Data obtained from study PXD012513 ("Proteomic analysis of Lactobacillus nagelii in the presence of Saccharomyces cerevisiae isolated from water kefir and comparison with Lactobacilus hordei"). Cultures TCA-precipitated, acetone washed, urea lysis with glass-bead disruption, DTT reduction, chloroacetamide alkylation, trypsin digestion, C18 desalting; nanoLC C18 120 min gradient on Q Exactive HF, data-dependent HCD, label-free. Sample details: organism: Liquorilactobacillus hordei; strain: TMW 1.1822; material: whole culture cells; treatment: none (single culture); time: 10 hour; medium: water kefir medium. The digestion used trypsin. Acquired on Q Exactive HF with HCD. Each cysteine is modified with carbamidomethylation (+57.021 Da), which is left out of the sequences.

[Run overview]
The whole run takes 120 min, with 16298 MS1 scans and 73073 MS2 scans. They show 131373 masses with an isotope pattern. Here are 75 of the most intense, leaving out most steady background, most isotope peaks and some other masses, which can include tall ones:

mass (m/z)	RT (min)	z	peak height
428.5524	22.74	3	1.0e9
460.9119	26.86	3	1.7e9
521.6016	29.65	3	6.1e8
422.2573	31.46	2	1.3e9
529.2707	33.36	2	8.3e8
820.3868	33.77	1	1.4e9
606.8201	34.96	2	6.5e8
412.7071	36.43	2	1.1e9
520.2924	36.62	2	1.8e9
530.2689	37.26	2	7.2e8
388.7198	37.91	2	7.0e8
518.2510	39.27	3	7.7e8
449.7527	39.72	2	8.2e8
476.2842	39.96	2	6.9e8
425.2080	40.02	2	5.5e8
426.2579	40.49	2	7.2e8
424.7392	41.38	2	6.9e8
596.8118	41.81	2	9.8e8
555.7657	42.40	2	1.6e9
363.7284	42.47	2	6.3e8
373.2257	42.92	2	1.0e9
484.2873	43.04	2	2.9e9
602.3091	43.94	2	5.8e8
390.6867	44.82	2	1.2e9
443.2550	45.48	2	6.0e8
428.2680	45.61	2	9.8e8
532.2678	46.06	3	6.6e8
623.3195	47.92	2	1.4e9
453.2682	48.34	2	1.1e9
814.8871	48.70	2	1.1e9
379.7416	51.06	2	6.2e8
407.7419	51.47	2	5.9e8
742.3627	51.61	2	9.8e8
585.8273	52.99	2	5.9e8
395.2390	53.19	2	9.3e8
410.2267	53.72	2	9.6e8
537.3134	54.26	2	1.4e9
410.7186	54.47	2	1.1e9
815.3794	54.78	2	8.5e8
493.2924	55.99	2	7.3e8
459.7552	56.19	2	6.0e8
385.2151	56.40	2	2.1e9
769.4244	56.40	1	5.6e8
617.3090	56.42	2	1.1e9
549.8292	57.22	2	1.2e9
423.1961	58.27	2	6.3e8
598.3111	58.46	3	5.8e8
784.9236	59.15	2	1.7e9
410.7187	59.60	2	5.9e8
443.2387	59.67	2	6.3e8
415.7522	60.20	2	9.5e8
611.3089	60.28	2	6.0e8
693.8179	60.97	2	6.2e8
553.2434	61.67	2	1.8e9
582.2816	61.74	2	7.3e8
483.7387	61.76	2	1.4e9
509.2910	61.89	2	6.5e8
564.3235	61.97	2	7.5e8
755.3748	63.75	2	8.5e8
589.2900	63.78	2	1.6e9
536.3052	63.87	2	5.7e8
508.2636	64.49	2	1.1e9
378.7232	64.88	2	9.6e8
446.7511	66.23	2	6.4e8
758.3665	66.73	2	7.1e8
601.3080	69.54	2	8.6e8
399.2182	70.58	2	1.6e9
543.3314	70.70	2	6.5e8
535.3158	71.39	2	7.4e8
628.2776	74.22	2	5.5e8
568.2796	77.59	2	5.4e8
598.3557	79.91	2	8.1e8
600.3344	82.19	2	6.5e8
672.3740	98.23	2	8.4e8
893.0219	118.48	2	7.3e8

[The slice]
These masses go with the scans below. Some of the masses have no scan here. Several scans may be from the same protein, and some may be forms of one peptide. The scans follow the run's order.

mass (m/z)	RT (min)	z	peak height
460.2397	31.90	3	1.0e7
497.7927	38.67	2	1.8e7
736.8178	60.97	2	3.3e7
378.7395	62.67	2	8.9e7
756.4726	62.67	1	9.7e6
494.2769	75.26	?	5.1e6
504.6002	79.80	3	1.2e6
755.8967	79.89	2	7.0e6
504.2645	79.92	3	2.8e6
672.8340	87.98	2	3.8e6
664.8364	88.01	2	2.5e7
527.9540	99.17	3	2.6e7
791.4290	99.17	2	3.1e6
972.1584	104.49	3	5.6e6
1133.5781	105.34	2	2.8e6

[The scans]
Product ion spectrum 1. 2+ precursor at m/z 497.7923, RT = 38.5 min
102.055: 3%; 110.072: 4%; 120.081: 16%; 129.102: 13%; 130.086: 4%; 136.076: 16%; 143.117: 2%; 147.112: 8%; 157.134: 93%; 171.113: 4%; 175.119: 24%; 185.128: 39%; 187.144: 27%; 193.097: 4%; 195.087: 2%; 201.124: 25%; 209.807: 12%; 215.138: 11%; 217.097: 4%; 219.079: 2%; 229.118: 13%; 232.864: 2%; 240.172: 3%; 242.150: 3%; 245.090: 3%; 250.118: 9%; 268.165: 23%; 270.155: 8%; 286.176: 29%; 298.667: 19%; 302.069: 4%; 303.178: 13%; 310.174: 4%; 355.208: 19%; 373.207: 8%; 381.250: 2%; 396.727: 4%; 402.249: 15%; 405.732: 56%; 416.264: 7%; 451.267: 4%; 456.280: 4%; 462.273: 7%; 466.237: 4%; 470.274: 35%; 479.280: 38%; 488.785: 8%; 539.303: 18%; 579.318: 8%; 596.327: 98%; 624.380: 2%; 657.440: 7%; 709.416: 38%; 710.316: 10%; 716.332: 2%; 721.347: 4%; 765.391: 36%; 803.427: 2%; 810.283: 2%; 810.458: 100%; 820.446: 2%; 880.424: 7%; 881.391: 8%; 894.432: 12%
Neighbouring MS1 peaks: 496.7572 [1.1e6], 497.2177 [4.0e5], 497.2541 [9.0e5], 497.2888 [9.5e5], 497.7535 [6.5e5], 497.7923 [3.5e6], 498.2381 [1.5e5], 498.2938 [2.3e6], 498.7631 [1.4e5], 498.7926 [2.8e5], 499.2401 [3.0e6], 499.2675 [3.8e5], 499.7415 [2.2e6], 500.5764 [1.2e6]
Putative peptide: AITLGHVQR [99%]
From: ATP-dependent 6-phosphofructokinase (pfkA, A0A3S6QPA1, Liquorilactobacillus hordei)
Peak annotations: 110.072 -> imm. H, 143.117 -> int LG-CO, 157.134 -> a2, 171.113 -> int LG, 175.119 -> y1, 185.128 -> b2, 187.144 -> int IT-CO, 195.087 -> int GH, 215.138 -> int IT, 268.165 -> b3-H2O, 270.155 -> y4²⁺, 286.176 -> b3, 298.667 -> y5²⁺, 303.178 -> y2, 355.208 -> y6²⁺, 381.250 -> b4-H2O, 396.727 -> y7-H2O²⁺, 402.249 -> y3, 405.732 -> y7²⁺, 456.280 -> b5, 462.273 -> y8²⁺, 488.785 -> prec-H2O²⁺, 539.303 -> y4, 596.327 -> y5, 709.416 -> y6, 810.458 -> y7

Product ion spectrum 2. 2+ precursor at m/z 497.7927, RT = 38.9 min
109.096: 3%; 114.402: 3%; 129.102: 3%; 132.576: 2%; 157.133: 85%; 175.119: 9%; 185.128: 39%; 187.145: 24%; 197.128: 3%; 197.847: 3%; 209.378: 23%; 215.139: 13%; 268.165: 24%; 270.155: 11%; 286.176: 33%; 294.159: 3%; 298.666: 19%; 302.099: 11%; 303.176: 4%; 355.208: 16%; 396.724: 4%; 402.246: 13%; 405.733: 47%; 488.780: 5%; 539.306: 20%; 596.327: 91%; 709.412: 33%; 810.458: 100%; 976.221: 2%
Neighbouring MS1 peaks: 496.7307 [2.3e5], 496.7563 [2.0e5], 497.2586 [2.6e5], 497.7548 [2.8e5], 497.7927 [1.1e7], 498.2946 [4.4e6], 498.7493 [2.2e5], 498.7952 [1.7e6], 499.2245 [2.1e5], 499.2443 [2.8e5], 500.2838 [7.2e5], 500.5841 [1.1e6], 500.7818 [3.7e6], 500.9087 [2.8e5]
The same precursor as scan 1 and at about the same time. The peaks in common include scan 1's y4, y4²⁺, y5, y5²⁺, y6, y6²⁺, y7 and y7²⁺.
Putative peptide: AITLGHVQR [99%]
From: ATP-dependent 6-phosphofructokinase (pfkA, A0A3S6QPA1, Liquorilactobacillus hordei)
Peak annotations: 157.133 -> a2, 175.119 -> y1, 185.128 -> b2, 187.145 -> int IT-CO, 197.128 -> int IT-H2O, 215.139 -> int IT, 268.165 -> b3-H2O, 270.155 -> y4²⁺, 286.176 -> b3, 298.666 -> y5²⁺, 303.176 -> y2, 355.208 -> y6²⁺, 396.724 -> y7-H2O²⁺, 402.246 -> y3, 405.733 -> y7²⁺, 539.306 -> y4, 596.327 -> y5, 709.412 -> y6, 810.458 -> y7

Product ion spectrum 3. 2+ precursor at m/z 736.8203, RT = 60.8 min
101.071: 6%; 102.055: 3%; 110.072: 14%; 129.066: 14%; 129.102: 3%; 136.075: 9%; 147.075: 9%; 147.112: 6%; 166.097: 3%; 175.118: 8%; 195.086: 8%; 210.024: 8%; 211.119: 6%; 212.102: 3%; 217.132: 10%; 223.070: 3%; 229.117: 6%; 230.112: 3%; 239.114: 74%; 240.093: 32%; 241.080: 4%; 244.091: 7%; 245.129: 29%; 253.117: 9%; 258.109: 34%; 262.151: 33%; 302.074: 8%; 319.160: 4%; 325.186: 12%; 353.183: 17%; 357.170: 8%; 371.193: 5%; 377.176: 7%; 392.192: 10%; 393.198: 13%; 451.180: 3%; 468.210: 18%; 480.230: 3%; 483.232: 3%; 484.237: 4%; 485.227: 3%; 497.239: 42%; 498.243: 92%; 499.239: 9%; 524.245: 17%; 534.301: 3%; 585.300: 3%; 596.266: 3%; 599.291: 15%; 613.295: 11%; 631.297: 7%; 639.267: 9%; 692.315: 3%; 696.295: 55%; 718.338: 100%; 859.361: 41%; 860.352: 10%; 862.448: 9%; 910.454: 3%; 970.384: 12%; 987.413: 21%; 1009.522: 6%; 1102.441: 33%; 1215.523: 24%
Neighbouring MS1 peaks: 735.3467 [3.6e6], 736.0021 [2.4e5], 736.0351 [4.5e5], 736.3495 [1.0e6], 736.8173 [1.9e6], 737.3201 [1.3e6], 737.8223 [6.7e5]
Putative peptide: EQLDQYGDFDSR [99%]
From: ATP-dependent 6-phosphofructokinase (pfkA, A0A3S6QPA1, Liquorilactobacillus hordei)
Peak annotations: 101.071 -> imm. Q, 102.055 -> a1, 136.075 -> imm. Y, 175.118 -> y1, 230.112 -> a2, 241.080 -> b2-NH3, 245.129 -> y2-NH3, 258.109 -> b2, 262.151 -> y2, 353.183 -> b3-H2O, 371.193 -> b3, 377.176 -> y3, 468.210 -> b4-H2O, 524.245 -> y4, 596.266 -> b5-H2O, 639.267 -> y5, 696.295 -> y6, 859.361 -> y7, 970.384 -> y8-NH3, 987.413 -> y8, 1102.441 -> y9, 1215.523 -> y10

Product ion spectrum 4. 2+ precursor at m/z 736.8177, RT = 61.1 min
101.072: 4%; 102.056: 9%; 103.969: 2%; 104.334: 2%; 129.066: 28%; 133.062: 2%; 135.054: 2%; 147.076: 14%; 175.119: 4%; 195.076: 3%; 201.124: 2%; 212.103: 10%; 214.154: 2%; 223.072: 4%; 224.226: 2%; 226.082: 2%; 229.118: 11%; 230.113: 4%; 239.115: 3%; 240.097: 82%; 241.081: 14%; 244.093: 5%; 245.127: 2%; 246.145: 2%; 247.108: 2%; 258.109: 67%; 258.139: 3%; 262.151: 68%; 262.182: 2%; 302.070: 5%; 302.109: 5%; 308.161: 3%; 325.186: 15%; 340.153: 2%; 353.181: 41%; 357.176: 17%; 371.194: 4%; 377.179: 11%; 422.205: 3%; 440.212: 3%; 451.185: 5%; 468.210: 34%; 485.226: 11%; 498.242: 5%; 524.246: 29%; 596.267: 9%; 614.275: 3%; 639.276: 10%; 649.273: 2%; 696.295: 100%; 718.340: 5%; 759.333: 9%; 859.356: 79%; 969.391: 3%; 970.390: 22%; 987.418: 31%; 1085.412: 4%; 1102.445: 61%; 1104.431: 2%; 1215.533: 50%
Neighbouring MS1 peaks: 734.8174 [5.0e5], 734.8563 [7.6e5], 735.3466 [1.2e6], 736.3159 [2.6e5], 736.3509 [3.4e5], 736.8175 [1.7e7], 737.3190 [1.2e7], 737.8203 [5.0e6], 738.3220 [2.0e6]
Same precursor as scan 3 and at about the same time. The peaks in common include scan 3's y3, y4, y5, y6, y7, y8, y9 and y10.
Putative peptide: EQLDQYGDFDSR [99%]
From: ATP-dependent 6-phosphofructokinase (pfkA, A0A3S6QPA1, Liquorilactobacillus hordei)
Peak annotations: 101.072 -> imm. Q, 102.056 -> a1, 175.119 -> y1, 201.124 -> int LD-CO, 229.118 -> int LD, 230.113 -> a2, 240.097 -> b2-H2O, 241.081 -> b2-NH3, 244.093 -> int DQ, 245.127 -> y2-NH3, 258.109 -> b2, 262.151 -> y2, 353.181 -> b3-H2O, 357.176 -> int QLD, 371.194 -> b3, 377.179 -> y3, 468.210 -> b4-H2O, 524.246 -> y4, 596.267 -> b5-H2O, 614.275 -> b5, 639.276 -> y5, 696.295 -> y6, 759.333 -> b6-H2O, 859.356 -> y7, 970.390 -> y8-NH3, 987.418 -> y8, 1085.412 -> y9-NH3, 1102.445 -> y9, 1215.533 -> y10

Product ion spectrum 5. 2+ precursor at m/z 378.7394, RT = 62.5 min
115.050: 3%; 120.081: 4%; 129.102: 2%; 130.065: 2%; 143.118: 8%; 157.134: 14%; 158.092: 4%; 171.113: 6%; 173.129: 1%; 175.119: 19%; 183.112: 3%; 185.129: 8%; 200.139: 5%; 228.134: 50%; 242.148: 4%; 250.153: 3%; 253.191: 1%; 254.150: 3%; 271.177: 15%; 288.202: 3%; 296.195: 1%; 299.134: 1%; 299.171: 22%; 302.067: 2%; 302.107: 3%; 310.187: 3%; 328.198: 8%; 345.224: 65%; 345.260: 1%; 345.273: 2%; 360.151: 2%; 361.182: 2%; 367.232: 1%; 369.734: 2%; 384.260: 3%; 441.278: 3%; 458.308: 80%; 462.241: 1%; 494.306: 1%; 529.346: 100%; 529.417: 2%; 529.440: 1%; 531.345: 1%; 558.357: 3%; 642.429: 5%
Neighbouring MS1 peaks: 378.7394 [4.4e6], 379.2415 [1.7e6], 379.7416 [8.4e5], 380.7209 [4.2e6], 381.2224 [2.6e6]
Putative peptide: GGLAIGIR [99%]
From: ATP-dependent 6-phosphofructokinase (pfkA, A0A3S6QPA1, Liquorilactobacillus hordei)
Peak annotations: 115.050 -> b2, 143.118 -> int GL-CO, 157.134 -> int LA-CO, 158.092 -> y1-NH3, 171.113 -> int GL, 175.119 -> y1, 185.129 -> int LA, 200.139 -> a3, 228.134 -> b3, 242.148 -> int GLA, 271.177 -> y2-NH3, 288.202 -> y2, 299.171 -> b4, 328.198 -> y3-NH3, 345.224 -> y3, 369.734 -> prec-H2O²⁺, 441.278 -> y4-NH3, 458.308 -> y4, 529.346 -> y5, 642.429 -> y6

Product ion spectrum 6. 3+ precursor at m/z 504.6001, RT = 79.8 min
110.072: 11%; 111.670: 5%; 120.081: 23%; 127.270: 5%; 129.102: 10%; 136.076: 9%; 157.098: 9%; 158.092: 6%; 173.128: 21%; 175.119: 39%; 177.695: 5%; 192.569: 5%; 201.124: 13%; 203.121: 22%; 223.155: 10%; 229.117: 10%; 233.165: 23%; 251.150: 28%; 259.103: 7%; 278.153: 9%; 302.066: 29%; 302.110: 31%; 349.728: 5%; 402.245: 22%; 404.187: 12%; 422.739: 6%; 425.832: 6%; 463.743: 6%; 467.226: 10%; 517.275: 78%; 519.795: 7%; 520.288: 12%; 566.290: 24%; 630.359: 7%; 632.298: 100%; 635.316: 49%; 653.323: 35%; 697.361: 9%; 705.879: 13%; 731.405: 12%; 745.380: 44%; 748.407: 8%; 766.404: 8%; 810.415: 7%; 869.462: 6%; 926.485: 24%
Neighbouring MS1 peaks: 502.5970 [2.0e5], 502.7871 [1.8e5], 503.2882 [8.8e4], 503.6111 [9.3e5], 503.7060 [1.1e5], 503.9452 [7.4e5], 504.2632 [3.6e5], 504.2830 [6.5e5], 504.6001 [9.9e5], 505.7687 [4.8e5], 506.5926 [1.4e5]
Putative peptide: HITDVSLLDLNDR picked at isotope +1 [99%]
From: ATP-dependent 6-phosphofructokinase (pfkA, A0A3S6QPA1, Liquorilactobacillus hordei)
Peak annotations: 110.072 -> imm. H, 158.092 -> y1-NH3, 173.128 -> int SL-CO, 175.119 -> y1, 201.124 -> int SL, 223.155 -> a2, 229.117 -> int LD, 251.150 -> b2, 404.187 -> y3, 467.226 -> b4, 517.275 -> y4, 566.290 -> b5, 632.298 -> y5, 635.316 -> b6-H2O, 653.323 -> b6, 745.380 -> y6, 748.407 -> b7-H2O, 766.404 -> b7

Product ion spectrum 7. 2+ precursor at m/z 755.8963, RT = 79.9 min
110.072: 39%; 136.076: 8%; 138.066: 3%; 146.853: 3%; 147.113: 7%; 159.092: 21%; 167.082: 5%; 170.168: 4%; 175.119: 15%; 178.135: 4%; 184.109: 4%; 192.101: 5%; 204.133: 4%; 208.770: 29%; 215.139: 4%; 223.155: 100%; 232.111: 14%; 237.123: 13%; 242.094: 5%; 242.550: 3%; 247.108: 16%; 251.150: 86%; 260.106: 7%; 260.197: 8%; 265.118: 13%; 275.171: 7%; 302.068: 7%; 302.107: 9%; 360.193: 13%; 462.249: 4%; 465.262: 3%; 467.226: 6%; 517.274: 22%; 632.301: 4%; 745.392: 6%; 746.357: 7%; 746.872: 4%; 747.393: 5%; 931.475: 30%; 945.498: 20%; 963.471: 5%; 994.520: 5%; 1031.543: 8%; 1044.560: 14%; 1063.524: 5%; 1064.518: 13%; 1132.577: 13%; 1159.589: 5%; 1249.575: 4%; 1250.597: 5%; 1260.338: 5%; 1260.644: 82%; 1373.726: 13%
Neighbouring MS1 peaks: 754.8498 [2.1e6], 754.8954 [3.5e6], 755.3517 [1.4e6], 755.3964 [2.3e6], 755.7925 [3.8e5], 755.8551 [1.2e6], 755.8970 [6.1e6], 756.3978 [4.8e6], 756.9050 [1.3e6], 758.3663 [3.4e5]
Putative peptide: HITDVSLLDLNDR [99%]
From: ATP-dependent 6-phosphofructokinase (pfkA, A0A3S6QPA1, Liquorilactobacillus hordei)
Peak annotations: 110.072 -> imm. H, 175.119 -> y1, 215.139 -> int IT, 223.155 -> a2, 251.150 -> b2, 467.226 -> b4, 517.274 -> y4, 632.301 -> y5, 745.392 -> y6, 945.498 -> y8, 994.520 -> b9, 1044.560 -> y9, 1159.589 -> y10, 1260.644 -> y11, 1373.726 -> y12

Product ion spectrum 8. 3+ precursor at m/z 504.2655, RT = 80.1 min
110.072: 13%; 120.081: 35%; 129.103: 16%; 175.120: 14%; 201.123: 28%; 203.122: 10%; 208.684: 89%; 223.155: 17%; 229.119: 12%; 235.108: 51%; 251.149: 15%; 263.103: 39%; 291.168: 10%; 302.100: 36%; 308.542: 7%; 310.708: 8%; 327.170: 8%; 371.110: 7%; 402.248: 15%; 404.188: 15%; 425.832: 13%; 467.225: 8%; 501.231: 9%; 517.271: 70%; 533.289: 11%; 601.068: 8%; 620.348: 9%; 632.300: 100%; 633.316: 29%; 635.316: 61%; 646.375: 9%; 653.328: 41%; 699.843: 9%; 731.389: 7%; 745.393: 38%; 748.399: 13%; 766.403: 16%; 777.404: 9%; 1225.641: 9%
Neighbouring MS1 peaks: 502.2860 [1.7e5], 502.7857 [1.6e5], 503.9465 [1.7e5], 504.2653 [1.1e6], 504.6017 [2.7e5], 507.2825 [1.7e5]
Same neutral mass as scan 7, at another charge and at about the same time. The peaks in common include that scan's b2, b4, y1, y4, y5 and y6.
Putative peptide: HITDVSLLDLNDR [99%]
From: ATP-dependent 6-phosphofructokinase (pfkA, A0A3S6QPA1, Liquorilactobacillus hordei)
Peak annotations: 110.072 -> imm. H, 175.120 -> y1, 201.123 -> int SL, 223.155 -> a2, 229.119 -> int LD, 251.149 -> b2, 327.170 -> b6²⁺, 404.188 -> y3, 467.225 -> b4, 517.271 -> y4, 632.300 -> y5, 635.316 -> b6-H2O, 653.328 -> b6, 745.393 -> y6, 748.399 -> b7-H2O, 766.403 -> b7

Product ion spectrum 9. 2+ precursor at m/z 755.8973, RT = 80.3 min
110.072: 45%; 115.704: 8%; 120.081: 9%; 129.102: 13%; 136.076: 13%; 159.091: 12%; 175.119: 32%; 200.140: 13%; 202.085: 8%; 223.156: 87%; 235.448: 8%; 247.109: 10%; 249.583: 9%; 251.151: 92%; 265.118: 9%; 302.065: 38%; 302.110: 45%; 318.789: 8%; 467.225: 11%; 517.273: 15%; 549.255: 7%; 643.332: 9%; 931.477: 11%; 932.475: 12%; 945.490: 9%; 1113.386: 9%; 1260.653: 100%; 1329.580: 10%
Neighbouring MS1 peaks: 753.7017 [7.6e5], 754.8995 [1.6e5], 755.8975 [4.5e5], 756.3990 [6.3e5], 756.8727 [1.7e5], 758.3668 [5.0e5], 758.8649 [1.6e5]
Same precursor as scan 7 and at about the same time. Recurring here: scan 7's b2, b4, y1, y4 and y11.
Putative peptide: HITDVSLLDLNDR [90%]
From: ATP-dependent 6-phosphofructokinase (pfkA, A0A3S6QPA1, Liquorilactobacillus hordei)
Peak annotations: 110.072 -> imm. H, 175.119 -> y1, 223.156 -> a2, 251.151 -> b2, 467.225 -> b4, 517.273 -> y4, 1260.653 -> y11

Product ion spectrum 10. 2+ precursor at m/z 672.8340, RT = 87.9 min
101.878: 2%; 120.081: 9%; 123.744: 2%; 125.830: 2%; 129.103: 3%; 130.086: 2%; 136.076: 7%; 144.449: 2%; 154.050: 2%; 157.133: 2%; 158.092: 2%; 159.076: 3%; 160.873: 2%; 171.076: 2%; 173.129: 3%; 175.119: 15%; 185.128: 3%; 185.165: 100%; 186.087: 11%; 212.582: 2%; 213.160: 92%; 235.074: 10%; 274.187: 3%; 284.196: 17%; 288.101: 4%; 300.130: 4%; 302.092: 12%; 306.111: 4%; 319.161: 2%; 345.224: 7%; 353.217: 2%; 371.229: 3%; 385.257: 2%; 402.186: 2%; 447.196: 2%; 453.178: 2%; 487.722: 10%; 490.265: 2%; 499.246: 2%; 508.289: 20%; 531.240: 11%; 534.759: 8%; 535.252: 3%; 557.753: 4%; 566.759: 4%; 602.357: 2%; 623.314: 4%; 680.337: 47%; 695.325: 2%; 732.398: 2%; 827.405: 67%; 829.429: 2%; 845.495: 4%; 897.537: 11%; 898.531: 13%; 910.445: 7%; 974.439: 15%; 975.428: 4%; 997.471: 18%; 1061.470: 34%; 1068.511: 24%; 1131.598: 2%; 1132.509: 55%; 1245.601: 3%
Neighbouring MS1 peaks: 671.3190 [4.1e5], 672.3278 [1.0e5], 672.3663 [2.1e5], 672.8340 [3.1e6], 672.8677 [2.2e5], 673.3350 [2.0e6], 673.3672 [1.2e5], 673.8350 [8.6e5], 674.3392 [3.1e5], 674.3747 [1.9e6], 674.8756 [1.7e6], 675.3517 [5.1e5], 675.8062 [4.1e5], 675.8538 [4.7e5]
Putative peptide: VLASM(+15.99)FGDYAVR [99%]
From: ATP-dependent 6-phosphofructokinase (pfkA, A0A3S6QPA1, Liquorilactobacillus hordei)
Peak annotations: 120.081 -> imm. F, 136.076 -> imm. Y, 157.133 -> int LA-CO, 158.092 -> y1-NH3, 159.076 -> int AS, 175.119 -> y1, 185.128 -> int LA, 185.165 -> a2, 213.160 -> b2, 235.074 -> int SM(+15.99), 274.187 -> y2, 284.196 -> b3, 288.101 -> int ASM(+15.99)-H2O, 306.111 -> int ASM(+15.99), 345.224 -> y3, 353.217 -> b4-H2O, 371.229 -> b4, 453.178 -> int ASM(+15.99)F, 487.722 -> y8²⁺, 508.289 -> y4, 531.240 -> y9²⁺, 534.759 -> y10-CH4SO²⁺, 557.753 -> y10-H2O²⁺, 566.759 -> y10²⁺, 623.314 -> y5, 680.337 -> y6, 827.405 -> y7, 910.445 -> y8-CH4SO, 974.439 -> y8, 997.471 -> y9-CH4SO, 1061.470 -> y9, 1068.511 -> y10-CH4SO, 1132.509 -> y10, 1245.601 -> y11

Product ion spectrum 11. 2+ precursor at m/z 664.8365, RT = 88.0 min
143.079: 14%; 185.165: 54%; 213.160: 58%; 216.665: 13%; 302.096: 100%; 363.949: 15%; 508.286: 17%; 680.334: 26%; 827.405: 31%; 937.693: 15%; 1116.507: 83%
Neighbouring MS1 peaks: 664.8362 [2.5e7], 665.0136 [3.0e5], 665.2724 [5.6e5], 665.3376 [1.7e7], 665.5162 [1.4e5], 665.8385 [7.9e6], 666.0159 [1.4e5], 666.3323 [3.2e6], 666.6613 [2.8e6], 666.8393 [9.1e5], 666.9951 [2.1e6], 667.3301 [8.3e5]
Relative to scan 10, the neutral mass is about 15.99 Da lighter. The peaks in common include that scan's b2, y4, y6 and y7. Moved by the same mass: scan 10's y10 to 1116.507.
Putative peptide: VLASMFGDYAVR [90%]
From: ATP-dependent 6-phosphofructokinase (pfkA, A0A3S6QPA1, Liquorilactobacillus hordei)
Peak annotations: 185.165 -> a2, 213.160 -> b2, 508.286 -> y4, 680.334 -> y6, 827.405 -> y7, 1116.507 -> y10

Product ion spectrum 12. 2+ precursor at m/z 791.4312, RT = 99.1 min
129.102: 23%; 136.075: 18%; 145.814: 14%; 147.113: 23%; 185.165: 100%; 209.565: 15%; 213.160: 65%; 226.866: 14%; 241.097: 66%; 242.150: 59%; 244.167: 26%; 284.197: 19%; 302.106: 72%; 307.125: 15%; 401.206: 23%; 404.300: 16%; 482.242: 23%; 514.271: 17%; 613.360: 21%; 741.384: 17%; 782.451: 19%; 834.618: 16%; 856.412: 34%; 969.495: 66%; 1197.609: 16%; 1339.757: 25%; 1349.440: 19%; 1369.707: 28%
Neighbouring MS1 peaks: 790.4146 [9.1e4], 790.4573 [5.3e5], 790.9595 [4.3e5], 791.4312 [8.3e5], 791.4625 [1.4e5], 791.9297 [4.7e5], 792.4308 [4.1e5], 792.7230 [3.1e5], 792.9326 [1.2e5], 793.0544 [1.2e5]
Putative peptide: LVATDIIDTLENHK [99%]
From: ATP-dependent 6-phosphofructokinase (pfkA, A0A3S6QPA1, Liquorilactobacillus hordei)
Peak annotations: 129.102 -> y1-H2O, 147.113 -> y1, 185.165 -> a2, 213.160 -> b2, 284.197 -> b3, 401.206 -> int ATDI, 613.360 -> b6, 741.384 -> y6, 856.412 -> y7, 969.495 -> y8, 1197.609 -> y10, 1369.707 -> y12

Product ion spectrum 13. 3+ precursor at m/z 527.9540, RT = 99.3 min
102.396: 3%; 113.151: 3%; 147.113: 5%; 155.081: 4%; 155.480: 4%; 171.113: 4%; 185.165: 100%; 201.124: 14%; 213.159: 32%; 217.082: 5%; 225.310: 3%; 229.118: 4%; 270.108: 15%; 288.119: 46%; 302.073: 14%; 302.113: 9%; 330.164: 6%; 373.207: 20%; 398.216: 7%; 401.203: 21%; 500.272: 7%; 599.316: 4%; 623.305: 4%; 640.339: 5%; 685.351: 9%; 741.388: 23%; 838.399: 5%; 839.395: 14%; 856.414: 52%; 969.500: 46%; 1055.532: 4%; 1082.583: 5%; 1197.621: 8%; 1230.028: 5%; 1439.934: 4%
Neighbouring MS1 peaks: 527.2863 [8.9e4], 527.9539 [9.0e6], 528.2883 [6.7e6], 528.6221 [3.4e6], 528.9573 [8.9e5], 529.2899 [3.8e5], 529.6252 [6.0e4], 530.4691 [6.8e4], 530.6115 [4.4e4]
The same neutral mass as scan 12, in a different charge state and at about the same time. Recurring here: scan 12's b2, y1, y6, y7, y8 and y10.
Putative peptide: LVATDIIDTLENHK [99%]
From: ATP-dependent 6-phosphofructokinase (pfkA, A0A3S6QPA1, Liquorilactobacillus hordei)
Peak annotations: 147.113 -> y1, 171.113 -> int VA, 185.165 -> a2, 201.124 -> int DI-CO, 213.159 -> b2, 217.082 -> int TD, 229.118 -> int DI, 270.108 -> int ATD-H2O, 288.119 -> int ATD, 330.164 -> int TDI, 398.216 -> y3, 401.203 -> int ATDI, 500.272 -> b5, 599.316 -> y10²⁺, 640.339 -> y5, 685.351 -> y12²⁺, 741.388 -> y6, 838.399 -> y7-H2O, 839.395 -> y7-NH3, 856.414 -> y7, 969.500 -> y8, 1082.583 -> y9, 1197.621 -> y10

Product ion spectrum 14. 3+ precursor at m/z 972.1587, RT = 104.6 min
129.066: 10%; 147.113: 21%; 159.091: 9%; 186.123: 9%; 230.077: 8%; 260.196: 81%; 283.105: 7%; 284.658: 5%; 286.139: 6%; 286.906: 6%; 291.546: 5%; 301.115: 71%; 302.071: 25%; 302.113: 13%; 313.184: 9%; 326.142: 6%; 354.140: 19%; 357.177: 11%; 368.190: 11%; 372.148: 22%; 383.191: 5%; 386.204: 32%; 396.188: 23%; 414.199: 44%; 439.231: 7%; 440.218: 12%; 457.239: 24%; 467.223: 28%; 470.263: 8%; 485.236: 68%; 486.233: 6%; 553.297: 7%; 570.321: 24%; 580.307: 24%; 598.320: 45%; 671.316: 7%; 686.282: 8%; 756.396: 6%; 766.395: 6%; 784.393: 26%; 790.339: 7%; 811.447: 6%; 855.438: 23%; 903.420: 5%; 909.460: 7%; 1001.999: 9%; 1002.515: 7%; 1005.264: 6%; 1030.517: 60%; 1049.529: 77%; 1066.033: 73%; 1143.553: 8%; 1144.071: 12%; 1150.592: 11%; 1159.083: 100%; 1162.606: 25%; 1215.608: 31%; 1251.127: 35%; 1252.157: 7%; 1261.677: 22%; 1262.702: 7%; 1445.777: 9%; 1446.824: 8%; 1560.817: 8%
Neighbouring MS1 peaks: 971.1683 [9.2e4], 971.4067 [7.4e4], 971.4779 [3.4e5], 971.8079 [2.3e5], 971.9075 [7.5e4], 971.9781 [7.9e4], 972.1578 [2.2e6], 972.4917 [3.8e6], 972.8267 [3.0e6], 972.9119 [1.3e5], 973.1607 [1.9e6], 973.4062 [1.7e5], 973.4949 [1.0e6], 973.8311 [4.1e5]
Putative peptide: GAGDIALWAGNAADADAIVIPEREYDIK [99%]
From: ATP-dependent 6-phosphofructokinase (pfkA, A0A3S6QPA1, Liquorilactobacillus hordei)
Peak annotations: 129.066 -> b2, 147.113 -> y1, 159.091 -> imm. W, 260.196 -> y2, 283.105 -> b4-H2O, 286.139 -> int GDI, 301.115 -> b4, 357.177 -> int AGDI, 372.148 -> int NAAD, 386.204 -> a5, 396.188 -> b5-H2O, 414.199 -> b5, 457.239 -> a6, 467.223 -> b6-H2O, 485.236 -> b6, 570.321 -> a7, 580.307 -> b7-H2O, 598.320 -> b7, 766.395 -> b8-H2O, 784.393 -> b8, 790.339 -> int PEREYD, 855.438 -> b9, 909.460 -> y16²⁺, 1001.999 -> y18²⁺, 1030.517 -> y19²⁺, 1049.529 -> y8, 1066.033 -> y20²⁺, 1159.083 -> y21²⁺, 1162.606 -> y9, 1215.608 -> y22²⁺, 1251.127 -> y23²⁺, 1261.677 -> y10, 1445.777 -> y12, 1560.817 -> y13

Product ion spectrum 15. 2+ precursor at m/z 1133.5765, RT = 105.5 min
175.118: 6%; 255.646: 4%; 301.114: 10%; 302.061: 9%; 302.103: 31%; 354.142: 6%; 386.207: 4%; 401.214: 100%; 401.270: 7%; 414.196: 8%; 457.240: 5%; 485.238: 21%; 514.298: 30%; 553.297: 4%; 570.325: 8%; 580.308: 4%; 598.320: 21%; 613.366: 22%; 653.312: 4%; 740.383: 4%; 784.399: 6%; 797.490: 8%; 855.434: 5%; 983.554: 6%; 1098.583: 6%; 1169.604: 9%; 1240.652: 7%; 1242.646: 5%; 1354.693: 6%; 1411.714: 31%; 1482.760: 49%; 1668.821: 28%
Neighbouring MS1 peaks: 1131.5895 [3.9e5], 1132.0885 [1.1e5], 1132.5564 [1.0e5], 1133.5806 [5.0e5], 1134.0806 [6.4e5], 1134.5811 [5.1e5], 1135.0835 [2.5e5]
Against scan 14, this peptide measures about 648.32 Da lighter. Shared peaks include scan 14's b4, b5, b6, b7, b8 and b9. Moved by the same mass: that scan's y8 to 401.214 (y3 here), y9 to 514.298 (y4 here), y10 to 613.366 (y5 here).
Putative peptide: GAGDIALWAGNAADADAIVIPER [99%]
From: ATP-dependent 6-phosphofructokinase (pfkA, A0A3S6QPA1, Liquorilactobacillus hordei)
Peak annotations: 175.118 -> y1, 301.114 -> b4, 401.214 -> y3, 414.196 -> b5, 457.240 -> a6, 485.238 -> b6, 514.298 -> y4, 570.325 -> a7, 580.308 -> b7-H2O, 598.320 -> b7, 613.366 -> y5, 784.399 -> b8, 797.490 -> y7, 855.434 -> b9, 983.554 -> y9, 1098.583 -> y10, 1169.604 -> y11, 1240.652 -> y12, 1354.693 -> y13, 1411.714 -> y14, 1482.760 -> y15, 1668.821 -> y16

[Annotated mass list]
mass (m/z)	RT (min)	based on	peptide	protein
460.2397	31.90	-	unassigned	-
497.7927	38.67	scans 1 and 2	AITLGHVQR	pfkA
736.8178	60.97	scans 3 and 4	EQLDQYGDFDSR	pfkA
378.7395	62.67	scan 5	GGLAIGIR	pfkA
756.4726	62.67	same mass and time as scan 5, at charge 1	GGLAIGIR	pfkA
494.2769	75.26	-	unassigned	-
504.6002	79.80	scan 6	HITDVSLLDLNDR picked at isotope +1	pfkA
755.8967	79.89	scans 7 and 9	HITDVSLLDLNDR	pfkA
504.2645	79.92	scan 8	HITDVSLLDLNDR	pfkA
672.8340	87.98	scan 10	VLASM(+15.99)FGDYAVR	pfkA
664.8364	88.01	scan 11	VLASMFGDYAVR	pfkA
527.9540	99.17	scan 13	LVATDIIDTLENHK	pfkA
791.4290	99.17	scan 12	LVATDIIDTLENHK	pfkA
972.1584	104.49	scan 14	GAGDIALWAGNAADADAIVIPEREYDIK	pfkA
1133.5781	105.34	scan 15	GAGDIALWAGNAADADAIVIPER	pfkA

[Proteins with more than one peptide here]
- Scans 1, 2, 3, 4, 5, 6, 7, 8, 9, 10, 11, 12, 13, 14 and 15: 8 peptides of ATP-dependent 6-phosphofructokinase (pfkA, A0A3S6QPA1, Liquorilactobacillus hordei). These scans cover residues 172-199, 232-252, 262-273, 280-287 and 291-317 of its 320 residues.